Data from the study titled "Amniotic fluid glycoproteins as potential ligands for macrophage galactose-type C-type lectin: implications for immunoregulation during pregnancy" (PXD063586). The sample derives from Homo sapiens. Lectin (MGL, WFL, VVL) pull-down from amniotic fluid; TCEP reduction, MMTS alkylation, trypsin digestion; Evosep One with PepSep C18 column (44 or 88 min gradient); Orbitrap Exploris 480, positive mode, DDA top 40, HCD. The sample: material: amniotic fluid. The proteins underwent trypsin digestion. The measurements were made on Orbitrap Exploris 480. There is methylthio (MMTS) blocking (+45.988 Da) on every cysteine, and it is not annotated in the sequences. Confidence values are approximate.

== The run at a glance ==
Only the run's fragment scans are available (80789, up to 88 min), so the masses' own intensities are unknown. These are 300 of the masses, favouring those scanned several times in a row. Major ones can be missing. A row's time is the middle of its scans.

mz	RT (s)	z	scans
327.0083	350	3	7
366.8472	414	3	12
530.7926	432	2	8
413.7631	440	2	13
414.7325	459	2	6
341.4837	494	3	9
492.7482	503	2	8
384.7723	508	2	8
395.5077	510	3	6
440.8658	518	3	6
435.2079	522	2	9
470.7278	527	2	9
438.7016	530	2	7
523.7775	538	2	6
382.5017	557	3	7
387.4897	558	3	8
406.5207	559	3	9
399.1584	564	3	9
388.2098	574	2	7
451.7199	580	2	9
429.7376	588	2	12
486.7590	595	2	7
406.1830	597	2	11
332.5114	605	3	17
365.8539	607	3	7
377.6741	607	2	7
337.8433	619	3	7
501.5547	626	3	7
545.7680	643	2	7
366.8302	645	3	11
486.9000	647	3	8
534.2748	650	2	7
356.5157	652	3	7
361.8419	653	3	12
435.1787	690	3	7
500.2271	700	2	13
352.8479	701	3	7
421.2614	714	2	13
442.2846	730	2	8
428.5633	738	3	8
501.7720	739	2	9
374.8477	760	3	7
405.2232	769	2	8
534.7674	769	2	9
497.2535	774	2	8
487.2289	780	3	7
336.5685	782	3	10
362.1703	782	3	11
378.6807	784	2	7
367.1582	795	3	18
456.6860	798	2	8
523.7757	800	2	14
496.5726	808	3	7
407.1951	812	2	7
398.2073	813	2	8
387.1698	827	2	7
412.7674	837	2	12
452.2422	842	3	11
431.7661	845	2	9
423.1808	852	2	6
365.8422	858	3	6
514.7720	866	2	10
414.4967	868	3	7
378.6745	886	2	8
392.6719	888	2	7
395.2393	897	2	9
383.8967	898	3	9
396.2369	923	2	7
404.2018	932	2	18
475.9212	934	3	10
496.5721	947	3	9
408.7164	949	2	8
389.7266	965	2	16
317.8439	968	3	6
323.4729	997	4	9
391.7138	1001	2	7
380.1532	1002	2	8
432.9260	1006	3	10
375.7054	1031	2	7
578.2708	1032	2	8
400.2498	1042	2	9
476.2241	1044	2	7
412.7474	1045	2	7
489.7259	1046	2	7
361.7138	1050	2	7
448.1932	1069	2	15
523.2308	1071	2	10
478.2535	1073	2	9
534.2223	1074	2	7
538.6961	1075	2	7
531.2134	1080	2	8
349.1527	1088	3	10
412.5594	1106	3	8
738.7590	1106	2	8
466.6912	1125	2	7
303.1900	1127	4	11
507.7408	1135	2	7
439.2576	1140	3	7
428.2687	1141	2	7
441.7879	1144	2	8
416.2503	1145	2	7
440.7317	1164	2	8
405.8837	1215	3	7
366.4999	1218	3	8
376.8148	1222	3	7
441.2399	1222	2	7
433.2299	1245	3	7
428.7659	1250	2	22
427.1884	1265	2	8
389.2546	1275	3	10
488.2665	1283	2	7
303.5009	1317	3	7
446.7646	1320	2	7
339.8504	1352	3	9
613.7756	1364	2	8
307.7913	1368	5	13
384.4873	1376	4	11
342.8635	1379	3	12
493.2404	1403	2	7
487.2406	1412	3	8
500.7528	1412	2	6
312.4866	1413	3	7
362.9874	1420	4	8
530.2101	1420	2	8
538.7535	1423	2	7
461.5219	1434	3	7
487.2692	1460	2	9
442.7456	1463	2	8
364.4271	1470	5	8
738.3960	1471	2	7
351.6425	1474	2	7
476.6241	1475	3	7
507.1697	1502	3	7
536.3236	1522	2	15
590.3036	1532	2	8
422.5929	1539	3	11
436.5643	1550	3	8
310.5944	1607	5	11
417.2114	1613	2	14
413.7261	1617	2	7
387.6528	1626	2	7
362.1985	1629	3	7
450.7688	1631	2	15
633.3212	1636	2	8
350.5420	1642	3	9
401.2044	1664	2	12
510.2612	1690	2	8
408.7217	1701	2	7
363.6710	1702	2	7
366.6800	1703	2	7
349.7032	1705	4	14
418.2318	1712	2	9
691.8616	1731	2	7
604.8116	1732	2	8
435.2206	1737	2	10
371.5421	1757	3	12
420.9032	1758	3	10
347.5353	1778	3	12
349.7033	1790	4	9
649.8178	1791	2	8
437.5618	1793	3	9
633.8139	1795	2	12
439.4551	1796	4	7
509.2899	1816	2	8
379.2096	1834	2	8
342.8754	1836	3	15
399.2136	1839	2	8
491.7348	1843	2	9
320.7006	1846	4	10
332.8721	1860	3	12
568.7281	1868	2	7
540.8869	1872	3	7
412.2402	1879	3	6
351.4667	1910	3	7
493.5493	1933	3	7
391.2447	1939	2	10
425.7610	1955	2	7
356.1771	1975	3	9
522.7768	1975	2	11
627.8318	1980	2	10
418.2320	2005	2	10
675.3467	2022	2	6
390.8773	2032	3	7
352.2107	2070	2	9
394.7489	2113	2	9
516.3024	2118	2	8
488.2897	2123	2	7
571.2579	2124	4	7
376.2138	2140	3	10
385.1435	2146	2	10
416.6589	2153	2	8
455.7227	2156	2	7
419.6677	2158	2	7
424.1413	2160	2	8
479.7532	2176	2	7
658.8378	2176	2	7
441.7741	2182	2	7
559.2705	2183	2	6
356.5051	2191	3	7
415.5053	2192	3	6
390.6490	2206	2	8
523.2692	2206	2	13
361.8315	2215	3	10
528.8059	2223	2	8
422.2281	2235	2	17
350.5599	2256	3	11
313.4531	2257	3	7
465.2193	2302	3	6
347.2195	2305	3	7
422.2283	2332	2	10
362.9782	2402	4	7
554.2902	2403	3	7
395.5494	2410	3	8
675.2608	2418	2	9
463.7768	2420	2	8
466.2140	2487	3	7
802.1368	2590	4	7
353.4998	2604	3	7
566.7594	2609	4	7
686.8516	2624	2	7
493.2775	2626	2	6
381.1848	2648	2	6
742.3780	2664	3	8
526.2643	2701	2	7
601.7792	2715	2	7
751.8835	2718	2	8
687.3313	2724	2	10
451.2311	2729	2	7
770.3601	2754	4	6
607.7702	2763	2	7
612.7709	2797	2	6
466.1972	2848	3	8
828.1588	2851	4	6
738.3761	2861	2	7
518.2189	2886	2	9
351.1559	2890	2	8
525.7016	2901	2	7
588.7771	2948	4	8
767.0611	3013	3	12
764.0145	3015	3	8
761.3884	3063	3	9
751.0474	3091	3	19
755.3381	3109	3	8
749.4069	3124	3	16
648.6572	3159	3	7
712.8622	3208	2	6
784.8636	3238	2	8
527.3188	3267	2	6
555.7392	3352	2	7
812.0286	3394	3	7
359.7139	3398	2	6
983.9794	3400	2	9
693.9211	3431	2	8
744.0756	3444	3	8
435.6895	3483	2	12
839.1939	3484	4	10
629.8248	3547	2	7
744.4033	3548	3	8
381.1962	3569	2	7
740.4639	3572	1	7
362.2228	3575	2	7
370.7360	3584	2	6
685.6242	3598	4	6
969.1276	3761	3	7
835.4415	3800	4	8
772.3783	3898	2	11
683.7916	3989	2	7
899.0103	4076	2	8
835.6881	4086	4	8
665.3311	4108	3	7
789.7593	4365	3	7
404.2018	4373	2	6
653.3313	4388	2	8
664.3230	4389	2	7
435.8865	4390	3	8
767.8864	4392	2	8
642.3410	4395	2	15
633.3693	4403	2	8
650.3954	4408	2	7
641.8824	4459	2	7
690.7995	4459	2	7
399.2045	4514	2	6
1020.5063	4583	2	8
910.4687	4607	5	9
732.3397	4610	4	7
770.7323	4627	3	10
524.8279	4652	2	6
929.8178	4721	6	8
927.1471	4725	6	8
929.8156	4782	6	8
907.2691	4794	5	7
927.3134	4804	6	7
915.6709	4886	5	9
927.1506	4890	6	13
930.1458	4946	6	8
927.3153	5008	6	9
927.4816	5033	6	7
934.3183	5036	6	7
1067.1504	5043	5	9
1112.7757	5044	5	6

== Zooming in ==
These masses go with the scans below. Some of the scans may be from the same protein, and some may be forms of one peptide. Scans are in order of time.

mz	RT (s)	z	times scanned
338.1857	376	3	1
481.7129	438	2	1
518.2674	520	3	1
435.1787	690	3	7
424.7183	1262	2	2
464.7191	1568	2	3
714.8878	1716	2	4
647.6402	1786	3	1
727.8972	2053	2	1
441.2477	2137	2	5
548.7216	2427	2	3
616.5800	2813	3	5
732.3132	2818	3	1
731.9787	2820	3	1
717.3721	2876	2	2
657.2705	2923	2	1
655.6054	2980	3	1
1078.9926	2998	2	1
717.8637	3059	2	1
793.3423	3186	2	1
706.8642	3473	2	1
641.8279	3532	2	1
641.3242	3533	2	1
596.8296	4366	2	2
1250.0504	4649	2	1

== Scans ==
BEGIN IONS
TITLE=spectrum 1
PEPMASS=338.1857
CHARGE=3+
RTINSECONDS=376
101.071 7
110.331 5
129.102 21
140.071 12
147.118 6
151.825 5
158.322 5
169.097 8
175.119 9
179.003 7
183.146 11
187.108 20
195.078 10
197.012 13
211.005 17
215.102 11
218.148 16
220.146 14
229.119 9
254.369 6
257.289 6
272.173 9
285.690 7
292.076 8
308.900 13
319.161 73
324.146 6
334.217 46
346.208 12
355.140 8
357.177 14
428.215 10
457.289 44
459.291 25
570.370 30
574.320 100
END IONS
Possible peptides: {"ETDPLGKPR": 0.99}
Protein: Target of Nesh-SH3 (ABI3BP, Q7Z7G0)
Peak annotations: 175.119: y_1 +R, 272.173: y_2 +P, 457.289: y_4 +GK, 570.370: y_5 +L, 285.690: y_5^2+, 334.217: y_6^2+ +P

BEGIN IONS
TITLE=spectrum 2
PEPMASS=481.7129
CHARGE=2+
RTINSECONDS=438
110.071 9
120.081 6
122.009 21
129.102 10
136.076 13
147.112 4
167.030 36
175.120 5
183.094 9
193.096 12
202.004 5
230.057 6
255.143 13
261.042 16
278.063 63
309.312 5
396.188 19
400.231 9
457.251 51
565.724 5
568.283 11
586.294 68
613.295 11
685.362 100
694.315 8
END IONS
Possible peptides: {"CQVEGGAPR": 0.99}
Protein: Intercellular adhesion molecule 1 (ICAM1, P05362)
Peak annotations: 175.120: y_1 +R, 400.231: y_4 +GAP, 457.251: y_5 +G, 586.294: y_6 +E, 685.362: y_7 +V, 278.063: b_2 +CQ, 255.143: y_2-NH3, 568.283: y_6-H2O, 122.009: a_1

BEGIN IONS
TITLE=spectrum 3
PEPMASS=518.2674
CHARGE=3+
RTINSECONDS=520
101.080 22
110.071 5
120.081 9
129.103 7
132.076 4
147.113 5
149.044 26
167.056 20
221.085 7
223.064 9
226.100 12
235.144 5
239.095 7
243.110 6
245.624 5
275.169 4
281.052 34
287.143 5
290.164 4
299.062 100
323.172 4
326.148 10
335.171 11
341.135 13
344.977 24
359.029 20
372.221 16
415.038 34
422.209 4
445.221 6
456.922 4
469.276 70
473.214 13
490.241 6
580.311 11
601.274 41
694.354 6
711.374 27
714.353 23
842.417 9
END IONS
Possible peptides: {"STHFQLQNQPPQK": 0.99}
Protein: Retinoic acid-induced protein 3 (GPRC5A, Q8NFJ5)
Peak annotations: 147.113: y_1 +K, 275.169: y_2 +Q, 372.221: y_3 +P, 469.276: y_4 +P, 235.144: y_4^2+, 711.374: y_6 +NQ, 326.148: b_3 +STH, 473.214: b_4 +F, 601.274: b_5 +Q, 714.353: b_6 +L, 842.417: b_7 +Q, 129.103: y_1-H2O, 580.311: y_5-NH3, 694.354: y_6-NH3, 445.221: a_4, 323.172: int(QPP), 110.071: immonium H, 120.081: immonium F

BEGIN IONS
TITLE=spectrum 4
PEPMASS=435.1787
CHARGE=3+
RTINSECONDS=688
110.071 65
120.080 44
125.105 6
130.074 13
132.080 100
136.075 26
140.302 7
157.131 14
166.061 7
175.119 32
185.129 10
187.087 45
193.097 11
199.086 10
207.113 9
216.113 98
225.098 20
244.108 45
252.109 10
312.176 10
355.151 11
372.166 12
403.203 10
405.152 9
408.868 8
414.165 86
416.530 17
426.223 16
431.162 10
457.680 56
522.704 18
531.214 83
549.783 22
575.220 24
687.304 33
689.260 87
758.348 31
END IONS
Possible peptides: {"GWFSHNCNHR": 0.99}
Protein: Scavenger receptor cysteine-rich domain-containing protein DMBT1 (DMBT1, Q9UGM3)
Peak annotations: 175.119: y_1 +R, 312.176: y_2 +H, 426.223: y_3 +N, 575.220: y_4 +C, 689.260: y_5 +N, 244.108: b_2 +GW, 405.152: y_6-NH3^2+, 216.113: a_2, 372.166: int(FSH), 110.071: immonium H, 120.080: immonium F

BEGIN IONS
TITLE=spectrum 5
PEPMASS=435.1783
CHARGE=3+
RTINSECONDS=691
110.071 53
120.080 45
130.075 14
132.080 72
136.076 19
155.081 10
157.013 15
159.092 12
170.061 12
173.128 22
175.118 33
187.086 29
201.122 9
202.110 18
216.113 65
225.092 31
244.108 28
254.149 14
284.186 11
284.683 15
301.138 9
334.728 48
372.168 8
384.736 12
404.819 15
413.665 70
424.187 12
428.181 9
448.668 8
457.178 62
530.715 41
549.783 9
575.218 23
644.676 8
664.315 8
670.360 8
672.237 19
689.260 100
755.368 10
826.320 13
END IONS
Same precursor as scan 4 and at about the same time. Recurring here: scan 4's b_2, y_1, y_4 and y_5.
Possible peptides: {"GWFSHNCNHR": 0.99}
Protein: Scavenger receptor cysteine-rich domain-containing protein DMBT1 (DMBT1, Q9UGM3)
Peak annotations: 175.118: y_1 +R, 575.218: y_4 +CNH, 689.260: y_5 +N, 826.320: y_6 +H, 413.665: y_6^2+, 457.178: y_7^2+ +S, 530.715: y_8^2+ +F, 244.108: b_2 +GW, 672.237: y_5-NH3, 448.668: y_7-NH3^2+, 216.113: a_2, 372.168: int(FSH), 110.071: immonium H, 120.080: immonium F, 159.092: immonium W

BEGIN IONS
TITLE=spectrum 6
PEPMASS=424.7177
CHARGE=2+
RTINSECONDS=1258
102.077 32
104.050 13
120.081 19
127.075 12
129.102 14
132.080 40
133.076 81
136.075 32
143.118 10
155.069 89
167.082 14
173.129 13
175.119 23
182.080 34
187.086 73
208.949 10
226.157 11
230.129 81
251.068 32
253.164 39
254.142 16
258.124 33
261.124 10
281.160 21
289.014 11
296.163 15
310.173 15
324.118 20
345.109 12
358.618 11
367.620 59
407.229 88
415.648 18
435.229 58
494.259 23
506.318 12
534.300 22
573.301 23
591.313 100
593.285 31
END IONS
Possible peptides: {"AWPSPYK": 0.95}
Protein: Retinoic acid-induced protein 3 (GPRC5A, Q8NFJ5)
Peak annotations: 310.173: y_2 +YK, 407.229: y_3 +P, 494.259: y_4 +S, 591.313: y_5 +P, 296.163: y_5^2+, 258.124: b_2 +AW, 129.102: y_1-H2O, 573.301: y_5-H2O, 230.129: a_2, 136.075: immonium Y

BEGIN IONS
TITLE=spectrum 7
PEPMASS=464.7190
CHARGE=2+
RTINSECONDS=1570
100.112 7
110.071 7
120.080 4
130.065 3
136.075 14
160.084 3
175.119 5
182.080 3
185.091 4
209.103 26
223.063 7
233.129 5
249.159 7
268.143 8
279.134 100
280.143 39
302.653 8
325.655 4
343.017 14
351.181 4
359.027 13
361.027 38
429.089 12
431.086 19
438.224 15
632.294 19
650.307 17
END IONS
Possible peptides: {"AHAWPSPY": 0.90}
Protein: Retinoic acid-induced protein 3 (GPRC5A, Q8NFJ5)
Peak annotations: 182.080: y_1 +Y, 279.134: y_2 +P, 209.103: b_2 +AH, 280.143: b_3 +A, 650.307: b_6 +WPS, 325.655: b_6^2+, 632.294: b_6-H2O, 185.091: int(PS), 110.071: immonium H, 136.075: immonium Y

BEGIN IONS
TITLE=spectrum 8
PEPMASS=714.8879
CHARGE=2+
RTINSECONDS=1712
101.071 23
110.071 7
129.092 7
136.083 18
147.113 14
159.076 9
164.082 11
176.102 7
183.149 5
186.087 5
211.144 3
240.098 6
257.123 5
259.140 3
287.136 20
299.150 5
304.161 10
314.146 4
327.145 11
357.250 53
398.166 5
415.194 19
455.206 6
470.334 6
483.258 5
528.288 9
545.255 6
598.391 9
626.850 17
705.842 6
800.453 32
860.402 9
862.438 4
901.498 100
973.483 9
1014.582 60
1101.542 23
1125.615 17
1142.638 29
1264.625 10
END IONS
Possible peptides: {"TGQQLTSDQLPIK": 0.99}
Protein: Target of Nesh-SH3 (ABI3BP, Q7Z7G0)
Peak annotations: 147.113: y_1 +K, 357.250: y_3 +PI, 470.334: y_4 +L, 598.391: y_5 +Q, 800.453: y_7 +SD, 901.498: y_8 +T, 1014.582: y_9 +L, 1142.638: y_10 +Q, 159.076: b_2 +TG, 287.136: b_3 +Q, 415.194: b_4 +Q, 1125.615: y_10-NH3, 626.850: y_11-H2O^2+, 398.166: b_4-NH3, 259.140: a_3, 183.149: int(LP-CO), 186.087: int(GQ), 211.144: int(LP), 257.123: int(QQ), 314.146: int(GQQ), 101.071: immonium Q

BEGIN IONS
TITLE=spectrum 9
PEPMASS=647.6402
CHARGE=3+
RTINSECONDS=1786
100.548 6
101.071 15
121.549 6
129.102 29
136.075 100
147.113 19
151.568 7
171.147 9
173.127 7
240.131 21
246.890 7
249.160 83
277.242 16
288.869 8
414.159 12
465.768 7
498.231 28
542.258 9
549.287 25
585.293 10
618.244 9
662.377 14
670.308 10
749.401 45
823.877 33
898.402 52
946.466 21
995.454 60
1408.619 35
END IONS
Possible peptides: {"YIQKPDNSPCSITDSVK": 0.90}
Protein: Target of Nesh-SH3 (ABI3BP, Q7Z7G0)
Peak annotations: 147.113: y_1 +K, 549.287: y_5, 662.377: y_6 +I, 749.401: y_7 +S, 898.402: y_8 +C, 995.454: y_9 +P, 498.231: y_9^2+, 1408.619: y_13, 946.466: b_8, 129.102: y_1-H2O, 823.877: y_15-H2O^2+, 249.160: a_2, 414.159: int(PDNS), 101.071: immonium Q, 136.075: immonium Y

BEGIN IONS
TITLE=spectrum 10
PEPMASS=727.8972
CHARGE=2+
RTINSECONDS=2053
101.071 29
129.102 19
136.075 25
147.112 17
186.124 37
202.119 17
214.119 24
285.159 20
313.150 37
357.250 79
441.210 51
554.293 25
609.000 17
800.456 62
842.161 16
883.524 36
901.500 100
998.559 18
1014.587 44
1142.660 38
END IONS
Compared with scan 8, this peptide measures about 26.02 Da heavier. The peaks in common include scan 8's y_1, y_3, y_7, y_8 and y_9. Moved by the same mass: that scan's b_3 to 313.150, b_4 to 441.210.
Possible peptides: {"(+26)-TGQQLTSDQLPIK": 0.90}
Protein: Target of Nesh-SH3 (ABI3BP, Q7Z7G0)
Peak annotations: 147.112: y_1 +K, 357.250: y_3 +PI, 800.456: y_7, 901.500: y_8 +T, 1014.587: y_9 +L, 313.150: b_3 +(+26)-TGQ, 441.210: b_4 +Q, 554.293: b_5 +L, 129.102: y_1-H2O, 285.159: a_3, 101.071: immonium Q

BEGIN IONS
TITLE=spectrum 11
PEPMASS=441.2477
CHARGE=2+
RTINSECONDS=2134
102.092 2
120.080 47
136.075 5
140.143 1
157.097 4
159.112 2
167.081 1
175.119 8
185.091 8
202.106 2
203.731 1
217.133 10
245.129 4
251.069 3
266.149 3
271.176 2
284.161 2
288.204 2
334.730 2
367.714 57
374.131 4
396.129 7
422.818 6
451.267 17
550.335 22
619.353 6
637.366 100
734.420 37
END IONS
Possible peptides: {"FPSVYLR": 0.99}
Protein: Scavenger receptor cysteine-rich domain-containing protein DMBT1 (DMBT1, Q9UGM3)
Peak annotations: 175.119: y_1 +R, 288.204: y_2 +L, 451.267: y_3 +Y, 550.335: y_4 +V, 637.366: y_5 +S, 734.420: y_6 +P, 367.714: y_6^2+, 245.129: b_2 +FP, 271.176: y_2-NH3, 619.353: y_5-H2O, 217.133: a_2, 157.097: int(PS-CO), 167.081: int(PS-H2O), 185.091: int(PS), 266.149: int(PSV-H2O), 284.161: int(PSV), 120.080: immonium F, 136.075: immonium Y

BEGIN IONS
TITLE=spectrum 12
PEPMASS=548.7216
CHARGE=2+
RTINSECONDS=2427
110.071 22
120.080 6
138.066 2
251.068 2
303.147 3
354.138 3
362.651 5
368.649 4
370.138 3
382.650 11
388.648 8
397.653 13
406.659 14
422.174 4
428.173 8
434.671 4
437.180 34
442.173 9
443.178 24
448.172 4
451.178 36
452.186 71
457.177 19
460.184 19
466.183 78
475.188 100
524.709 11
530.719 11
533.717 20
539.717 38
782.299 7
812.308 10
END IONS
Possible peptides: none found

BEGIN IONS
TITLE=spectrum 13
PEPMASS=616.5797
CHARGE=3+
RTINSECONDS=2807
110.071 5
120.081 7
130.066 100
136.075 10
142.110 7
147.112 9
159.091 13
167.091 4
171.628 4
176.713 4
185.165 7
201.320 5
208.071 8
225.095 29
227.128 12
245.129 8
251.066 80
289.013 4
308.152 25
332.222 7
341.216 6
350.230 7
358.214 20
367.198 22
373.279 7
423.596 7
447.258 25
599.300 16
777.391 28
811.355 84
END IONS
Possible peptides: no peptide assigned

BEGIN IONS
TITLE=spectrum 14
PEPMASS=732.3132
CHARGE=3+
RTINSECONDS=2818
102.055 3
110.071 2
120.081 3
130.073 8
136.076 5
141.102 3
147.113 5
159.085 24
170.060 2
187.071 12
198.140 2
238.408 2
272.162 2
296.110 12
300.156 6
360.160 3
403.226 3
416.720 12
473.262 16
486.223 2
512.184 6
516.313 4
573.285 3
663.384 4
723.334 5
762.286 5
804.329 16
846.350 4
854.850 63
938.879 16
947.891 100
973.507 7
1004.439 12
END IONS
Possible peptides: {"DAIWTERPFNSDSYSECK isolated at M+1": 0.90}
Protein: Target of Nesh-SH3 (ABI3BP, Q7Z7G0)
Peak annotations: 147.113: y_1 +K, 296.110: y_2 +C, 512.184: y_4 +SE, 762.286: y_6 +SY, 804.329: y_13^2+, 854.850: y_14^2+ +T, 947.891: y_15^2+ +W, 1004.439: y_16^2+ +I, 187.071: b_2 +DA, 300.156: b_3 +I, 846.350: y_14-NH3^2+, 938.879: y_15-H2O^2+, 272.162: a_3, 102.055: immonium E, 120.081: immonium F, 136.076: immonium Y

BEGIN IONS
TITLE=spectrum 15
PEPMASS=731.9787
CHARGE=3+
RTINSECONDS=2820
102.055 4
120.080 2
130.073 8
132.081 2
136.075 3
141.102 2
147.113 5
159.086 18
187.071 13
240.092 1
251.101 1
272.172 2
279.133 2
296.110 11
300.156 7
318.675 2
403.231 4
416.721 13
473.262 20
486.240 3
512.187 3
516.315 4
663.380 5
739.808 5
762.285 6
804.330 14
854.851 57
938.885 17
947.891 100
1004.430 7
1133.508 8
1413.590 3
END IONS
Possible peptides: {"DAIWTERPFNSDSYSECK": 0.99}
Protein: Target of Nesh-SH3 (ABI3BP, Q7Z7G0)
Peak annotations: 147.113: y_1 +K, 296.110: y_2 +C, 512.187: y_4 +SE, 762.285: y_6 +SY, 739.808: y_12^2+, 804.330: y_13^2+ +E, 854.851: y_14^2+ +T, 947.891: y_15^2+ +W, 1004.430: y_16^2+ +I, 187.071: b_2 +DA, 300.156: b_3 +I, 486.240: b_4 +W, 938.885: y_15-H2O^2+, 251.101: int(SY), 102.055: immonium E, 120.080: immonium F, 136.075: immonium Y

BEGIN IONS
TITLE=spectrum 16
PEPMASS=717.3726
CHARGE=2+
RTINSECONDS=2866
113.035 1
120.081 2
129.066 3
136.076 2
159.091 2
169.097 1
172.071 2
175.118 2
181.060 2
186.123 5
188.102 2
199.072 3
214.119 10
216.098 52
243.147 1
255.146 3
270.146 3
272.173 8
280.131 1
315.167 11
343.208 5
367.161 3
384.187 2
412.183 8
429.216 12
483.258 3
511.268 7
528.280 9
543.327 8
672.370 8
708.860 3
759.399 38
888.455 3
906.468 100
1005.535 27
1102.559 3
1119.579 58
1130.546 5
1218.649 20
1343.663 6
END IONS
Possible peptides: {"TNVNVFSELSAPR": 0.99}
Protein: Retinoic acid-induced protein 3 (GPRC5A, Q8NFJ5)
Peak annotations: 175.118: y_1 +R, 272.173: y_2 +P, 343.208: y_3 +A, 543.327: y_5 +LS, 672.370: y_6 +E, 759.399: y_7 +S, 906.468: y_8 +F, 1005.535: y_9 +V, 1119.579: y_10 +N, 1218.649: y_11 +V, 216.098: b_2 +TN, 315.167: b_3 +V, 429.216: b_4 +N, 528.280: b_5 +V, 255.146: y_2-NH3, 888.455: y_8-H2O, 1102.559: y_10-NH3, 199.072: b_2-NH3, 412.183: b_4-NH3, 188.102: a_2, 708.860: parent-NH3^2+, 169.097: int(AP), 186.123: int(NV-CO), 214.119: int(NV), 120.081: immonium F

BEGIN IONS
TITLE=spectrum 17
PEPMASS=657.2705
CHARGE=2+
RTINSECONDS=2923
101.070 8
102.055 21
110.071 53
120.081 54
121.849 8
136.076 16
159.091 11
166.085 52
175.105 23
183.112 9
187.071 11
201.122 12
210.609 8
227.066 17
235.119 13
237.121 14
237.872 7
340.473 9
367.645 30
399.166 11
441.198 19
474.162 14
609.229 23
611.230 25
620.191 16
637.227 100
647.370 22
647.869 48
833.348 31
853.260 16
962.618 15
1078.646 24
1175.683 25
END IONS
Possible peptides: {"NPM(ox)DYPVEDAF": 0.99}
Protein: Retinoic acid-induced protein 3 (GPRC5A, Q8NFJ5)
Peak annotations: 166.085: y_1 +F, 237.121: y_2 +A, 474.162: b_4, 637.227: b_5 +Y, 833.348: b_7 +PV, 620.191: b_5-NH3, 609.229: a_5, 441.198: int(PVED), 102.055: immonium E, 120.081: immonium F, 136.076: immonium Y

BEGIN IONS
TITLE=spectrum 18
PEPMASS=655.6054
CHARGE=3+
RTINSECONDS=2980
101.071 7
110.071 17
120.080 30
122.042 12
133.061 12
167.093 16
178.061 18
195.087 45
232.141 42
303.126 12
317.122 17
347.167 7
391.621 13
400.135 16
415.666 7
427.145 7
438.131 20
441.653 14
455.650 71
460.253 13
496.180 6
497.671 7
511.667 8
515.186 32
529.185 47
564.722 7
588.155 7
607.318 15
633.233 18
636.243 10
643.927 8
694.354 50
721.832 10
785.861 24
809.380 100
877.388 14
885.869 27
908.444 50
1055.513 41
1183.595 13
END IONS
Possible peptides: {"GHGEDHCQFVDSFLDGR": 0.99}
Protein: Target of Nesh-SH3 (ABI3BP, Q7Z7G0)
Peak annotations: 232.141: y_2 +GR, 347.167: y_3 +D, 460.253: y_4 +L, 607.318: y_5 +F, 694.354: y_6 +S, 809.380: y_7 +D, 908.444: y_8 +V, 1055.513: y_9 +F, 885.869: y_15^2+, 195.087: b_2 +GH, 496.180: b_5 +GED, 633.233: b_6 +H, 317.122: b_6^2+, 391.621: b_7^2+ +C, 455.650: b_8^2+ +Q, 529.185: b_9^2+ +F, 167.093: a_2, 101.071: immonium Q, 110.071: immonium H, 120.080: immonium F

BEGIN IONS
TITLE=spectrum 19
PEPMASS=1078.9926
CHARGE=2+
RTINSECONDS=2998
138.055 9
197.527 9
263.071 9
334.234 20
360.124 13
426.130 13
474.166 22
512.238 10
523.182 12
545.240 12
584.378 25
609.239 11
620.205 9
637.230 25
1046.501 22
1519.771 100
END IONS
Possible peptides: {"NPM(ox)DYPVEDAFCKPQLVK isolated at M+1": 0.60, "something unlisted": 0.40}
Protein: Retinoic acid-induced protein 3 (GPRC5A, Q8NFJ5), if the peptide is right
Peak annotations: 584.378: y_5, 1519.771: y_13, 474.166: b_4, 637.230: b_5 +Y, 620.205: b_5-NH3, 1046.501: parent-CH4SO^2+, 263.071: int(M(ox)D), 360.124: int(PM(ox)D), 426.130: int(M(ox)DY), 512.238: int(PVEDA), 523.182: int(PM(ox)DY)

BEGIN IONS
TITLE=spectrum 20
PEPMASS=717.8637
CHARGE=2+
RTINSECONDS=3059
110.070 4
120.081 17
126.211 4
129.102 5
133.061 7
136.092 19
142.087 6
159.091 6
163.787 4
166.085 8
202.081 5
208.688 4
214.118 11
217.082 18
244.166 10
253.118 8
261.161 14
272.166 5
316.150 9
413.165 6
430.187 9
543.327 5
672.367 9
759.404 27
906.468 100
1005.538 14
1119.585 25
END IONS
Against scan 16, the neutral mass is about 0.98 Da heavier. Recurring here: that scan's y_2, y_5, y_6, y_7, y_8, y_9 and y_10. Shifted by that mass: that scan's b_2 to 217.082, b_3 to 316.150, b_4 to 430.187.
Possible peptides: {"TN(deam)VNVFSELSAPR": 0.95}
Protein: Retinoic acid-induced protein 3 (GPRC5A, Q8NFJ5)
Peak annotations: 272.166: y_2 +PR, 543.327: y_5 +LSA, 672.367: y_6 +E, 759.404: y_7 +S, 906.468: y_8 +F, 1005.538: y_9 +V, 1119.585: y_10 +N, 217.082: b_2 +TN(deam), 316.150: b_3 +V, 430.187: b_4 +N, 413.165: b_4-NH3, 214.118: int(VN), 120.081: immonium F

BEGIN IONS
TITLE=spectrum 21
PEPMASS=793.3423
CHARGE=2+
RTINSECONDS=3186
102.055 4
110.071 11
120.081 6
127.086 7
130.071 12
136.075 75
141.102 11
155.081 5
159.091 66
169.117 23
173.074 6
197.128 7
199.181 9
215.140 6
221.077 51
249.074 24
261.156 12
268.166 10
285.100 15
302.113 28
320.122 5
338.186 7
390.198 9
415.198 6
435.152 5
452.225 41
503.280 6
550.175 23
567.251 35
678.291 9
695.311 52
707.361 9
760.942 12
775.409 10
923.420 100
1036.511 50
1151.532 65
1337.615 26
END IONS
Possible peptides: {"CVWDIEVQN(deam)NYR": 0.95}
Protein: Scavenger receptor cysteine-rich domain-containing protein DMBT1 (DMBT1, Q9UGM3)
Peak annotations: 338.186: y_2 +YR, 452.225: y_3 +N, 567.251: y_4 +N(deam), 695.311: y_5 +Q, 923.420: y_7 +EV, 1036.511: y_8 +I, 1151.532: y_9 +D, 1337.615: y_10 +W, 249.074: b_2 +CV, 435.152: b_3 +W, 550.175: b_4 +D, 678.291: y_5-NH3, 221.077: a_2, 302.113: int(WD), 415.198: int(WDI), 102.055: immonium E, 136.075: immonium Y, 159.091: immonium W

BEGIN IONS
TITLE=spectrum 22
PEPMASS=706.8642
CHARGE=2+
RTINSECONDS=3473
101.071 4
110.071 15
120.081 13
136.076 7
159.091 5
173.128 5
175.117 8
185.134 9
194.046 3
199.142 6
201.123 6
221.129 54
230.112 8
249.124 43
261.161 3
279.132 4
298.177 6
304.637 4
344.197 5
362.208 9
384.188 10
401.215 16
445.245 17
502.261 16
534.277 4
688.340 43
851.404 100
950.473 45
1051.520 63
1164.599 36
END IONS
Possible peptides: {"TFLTVYWTPER": 0.99}
Protein: Intercellular adhesion molecule 1 (ICAM1, P05362)
Peak annotations: 175.117: y_1 +R, 401.215: y_3 +PE, 502.261: y_4 +T, 688.340: y_5 +W, 851.404: y_6 +Y, 950.473: y_7 +V, 1051.520: y_8 +T, 1164.599: y_9 +L, 249.124: b_2 +TF, 362.208: b_3 +L, 384.188: y_3-NH3, 344.197: b_3-H2O, 445.245: b_4-H2O, 221.129: a_2, 173.128: int(TV-CO), 201.123: int(TV), 261.161: int(FL), 120.081: immonium F, 136.076: immonium Y, 159.091: immonium W

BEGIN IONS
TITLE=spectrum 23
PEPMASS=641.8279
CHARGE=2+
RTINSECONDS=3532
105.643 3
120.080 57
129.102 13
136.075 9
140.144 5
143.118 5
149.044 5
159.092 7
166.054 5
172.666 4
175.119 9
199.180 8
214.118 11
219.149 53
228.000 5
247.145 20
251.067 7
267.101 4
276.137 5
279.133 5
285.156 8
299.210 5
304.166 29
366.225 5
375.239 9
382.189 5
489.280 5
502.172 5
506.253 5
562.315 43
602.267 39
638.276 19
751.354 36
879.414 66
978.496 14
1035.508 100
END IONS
Possible peptides: {"FVGVQLCNSLR isolated at M+1": 0.99}
Protein: Target of Nesh-SH3 (ABI3BP, Q7Z7G0)
Peak annotations: 175.119: y_1 +R, 375.239: y_3 +SL, 489.280: y_4 +N, 638.276: y_5 +C, 751.354: y_6 +L, 879.414: y_7 +Q, 978.496: y_8 +V, 1035.508: y_9 +G, 247.145: b_2 +FV, 304.166: b_3 +G, 219.149: a_2, 285.156: int(GVQ), 120.080: immonium F

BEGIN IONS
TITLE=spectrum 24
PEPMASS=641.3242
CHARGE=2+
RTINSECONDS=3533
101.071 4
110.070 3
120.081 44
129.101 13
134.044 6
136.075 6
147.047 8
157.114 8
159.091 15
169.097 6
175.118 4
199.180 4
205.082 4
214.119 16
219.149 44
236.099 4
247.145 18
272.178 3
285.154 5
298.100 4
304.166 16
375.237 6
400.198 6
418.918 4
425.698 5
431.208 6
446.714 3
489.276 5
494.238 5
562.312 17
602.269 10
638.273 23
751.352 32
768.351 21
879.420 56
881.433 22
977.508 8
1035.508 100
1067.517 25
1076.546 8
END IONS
Possible peptides: {"FVGVQLCNSLR": 0.99}
Protein: Target of Nesh-SH3 (ABI3BP, Q7Z7G0)
Peak annotations: 175.118: y_1 +R, 375.237: y_3 +SL, 489.276: y_4 +N, 638.273: y_5 +C, 751.352: y_6 +L, 879.420: y_7 +Q, 1035.508: y_9 +GV, 247.145: b_2 +FV, 304.166: b_3 +G, 431.208: y_7-H2O^2+, 219.149: a_2, 285.154: int(GVQ), 101.071: immonium Q, 120.081: immonium F

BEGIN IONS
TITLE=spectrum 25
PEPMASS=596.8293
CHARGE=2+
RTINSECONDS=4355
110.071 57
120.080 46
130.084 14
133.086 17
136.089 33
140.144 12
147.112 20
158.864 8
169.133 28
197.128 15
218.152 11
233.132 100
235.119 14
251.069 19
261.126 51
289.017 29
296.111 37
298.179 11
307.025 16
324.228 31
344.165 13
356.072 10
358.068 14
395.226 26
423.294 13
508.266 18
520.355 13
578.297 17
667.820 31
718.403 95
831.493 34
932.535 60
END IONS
Possible peptides: {"M(ox)LTLPILVCK": 0.99}
Protein: Retinoic acid-induced protein 3 (GPRC5A, Q8NFJ5)
Peak annotations: 147.112: y_1 +K, 296.111: y_2 +C, 508.266: y_4 +LV, 718.403: y_6 +PI, 831.493: y_7 +L, 932.535: y_8 +T, 261.126: b_2 +M(ox)L, 197.128: b_2-CH4SO, 298.179: b_3-CH4SO, 344.165: b_3-H2O, 233.132: a_2, 324.228: int(LPI)

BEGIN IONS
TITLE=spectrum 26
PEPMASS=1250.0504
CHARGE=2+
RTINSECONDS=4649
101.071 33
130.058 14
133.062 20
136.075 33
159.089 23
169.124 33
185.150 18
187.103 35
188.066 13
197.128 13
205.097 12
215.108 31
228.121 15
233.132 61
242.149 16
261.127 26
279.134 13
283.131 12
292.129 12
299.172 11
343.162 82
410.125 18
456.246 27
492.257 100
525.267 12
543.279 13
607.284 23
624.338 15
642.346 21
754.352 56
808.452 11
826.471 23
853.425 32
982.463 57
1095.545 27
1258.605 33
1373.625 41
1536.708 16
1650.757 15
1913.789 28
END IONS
Possible peptides: {"DVQLEGGCNYDYIEVFDGPYR isolated at M+1": 0.90}
Protein: Scavenger receptor cysteine-rich domain-containing protein DMBT1 (DMBT1, Q9UGM3)
Peak annotations: 492.257: y_4, 607.284: y_5 +D, 754.352: y_6 +F, 853.425: y_7 +V, 982.463: y_8 +E, 1095.545: y_9 +I, 1258.605: y_10 +Y, 1373.625: y_11 +D, 1536.708: y_12 +Y, 1650.757: y_13 +N, 1913.789: y_16 +GGC, 343.162: b_3 +DVQ, 456.246: b_4 +L, 242.149: int(QL), 101.071: immonium Q, 136.075: immonium Y

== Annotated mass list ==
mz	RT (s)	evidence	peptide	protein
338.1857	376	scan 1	ETDPLGKPR	ABI3BP
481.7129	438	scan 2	CQVEGGAPR	ICAM1
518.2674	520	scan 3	STHFQLQNQPPQK	GPRC5A
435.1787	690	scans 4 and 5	GWFSHNCNHR	DMBT1
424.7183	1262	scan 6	AWPSPYK	GPRC5A
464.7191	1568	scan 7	AHAWPSPY	GPRC5A
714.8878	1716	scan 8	TGQQLTSDQLPIK	ABI3BP
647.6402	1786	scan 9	YIQKPDNSPCSITDSVK	ABI3BP
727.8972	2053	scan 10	(+26)-TGQQLTSDQLPIK	ABI3BP
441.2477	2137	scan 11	FPSVYLR	DMBT1
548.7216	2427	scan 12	no label	-
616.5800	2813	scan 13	no label	-
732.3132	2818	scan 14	DAIWTERPFNSDSYSECK isolated at M+1	ABI3BP
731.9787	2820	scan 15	DAIWTERPFNSDSYSECK	ABI3BP
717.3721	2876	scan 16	TNVNVFSELSAPR	GPRC5A
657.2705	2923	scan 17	NPM(ox)DYPVEDAF	GPRC5A
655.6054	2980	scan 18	GHGEDHCQFVDSFLDGR	ABI3BP
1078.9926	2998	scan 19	NPM(ox)DYPVEDAFCKPQLVK isolated at M+1 (uncertain)	GPRC5A, if the peptide is right
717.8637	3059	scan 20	TN(deam)VNVFSELSAPR	GPRC5A
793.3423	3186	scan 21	CVWDIEVQN(deam)NYR	DMBT1
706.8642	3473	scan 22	TFLTVYWTPER	ICAM1
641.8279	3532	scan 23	FVGVQLCNSLR isolated at M+1	ABI3BP
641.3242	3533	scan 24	FVGVQLCNSLR	ABI3BP
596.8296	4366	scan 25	M(ox)LTLPILVCK	GPRC5A
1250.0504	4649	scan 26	DVQLEGGCNYDYIEVFDGPYR isolated at M+1	DMBT1

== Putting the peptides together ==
- Scans 1, 8, 9, 10, 14, 15, 18, 23 and 24: 6 peptides of Target of Nesh-SH3 (ABI3BP, Q7Z7G0). These scans cover residues 782-790, 798-814, 939-956, 969-979 and 1000-1029 of its 1068 residues.
- Scans 2 and 22: 2 peptides of Intercellular adhesion molecule 1 (ICAM1, P05362). These scans cover residues 105-115 and 135-143 of its 532 residues.
- Scans 3, 6, 7, 16, 17, 20 and 25: 6 peptides of Retinoic acid-induced protein 3 (GPRC5A, Q8NFJ5). These scans cover residues 46-55, 160-172, 273-283, 321-333 and 340-348 of its 357 residues. Scan 19 may belong here too.
- Scans 4, 5, 11, 21 and 26: 4 peptides of Scavenger receptor cysteine-rich domain-containing protein DMBT1 (DMBT1, Q9UGM3). These scans cover residues 1969-1978, 2034-2045, 2052-2072 and 2353-2359 of its 2413 residues.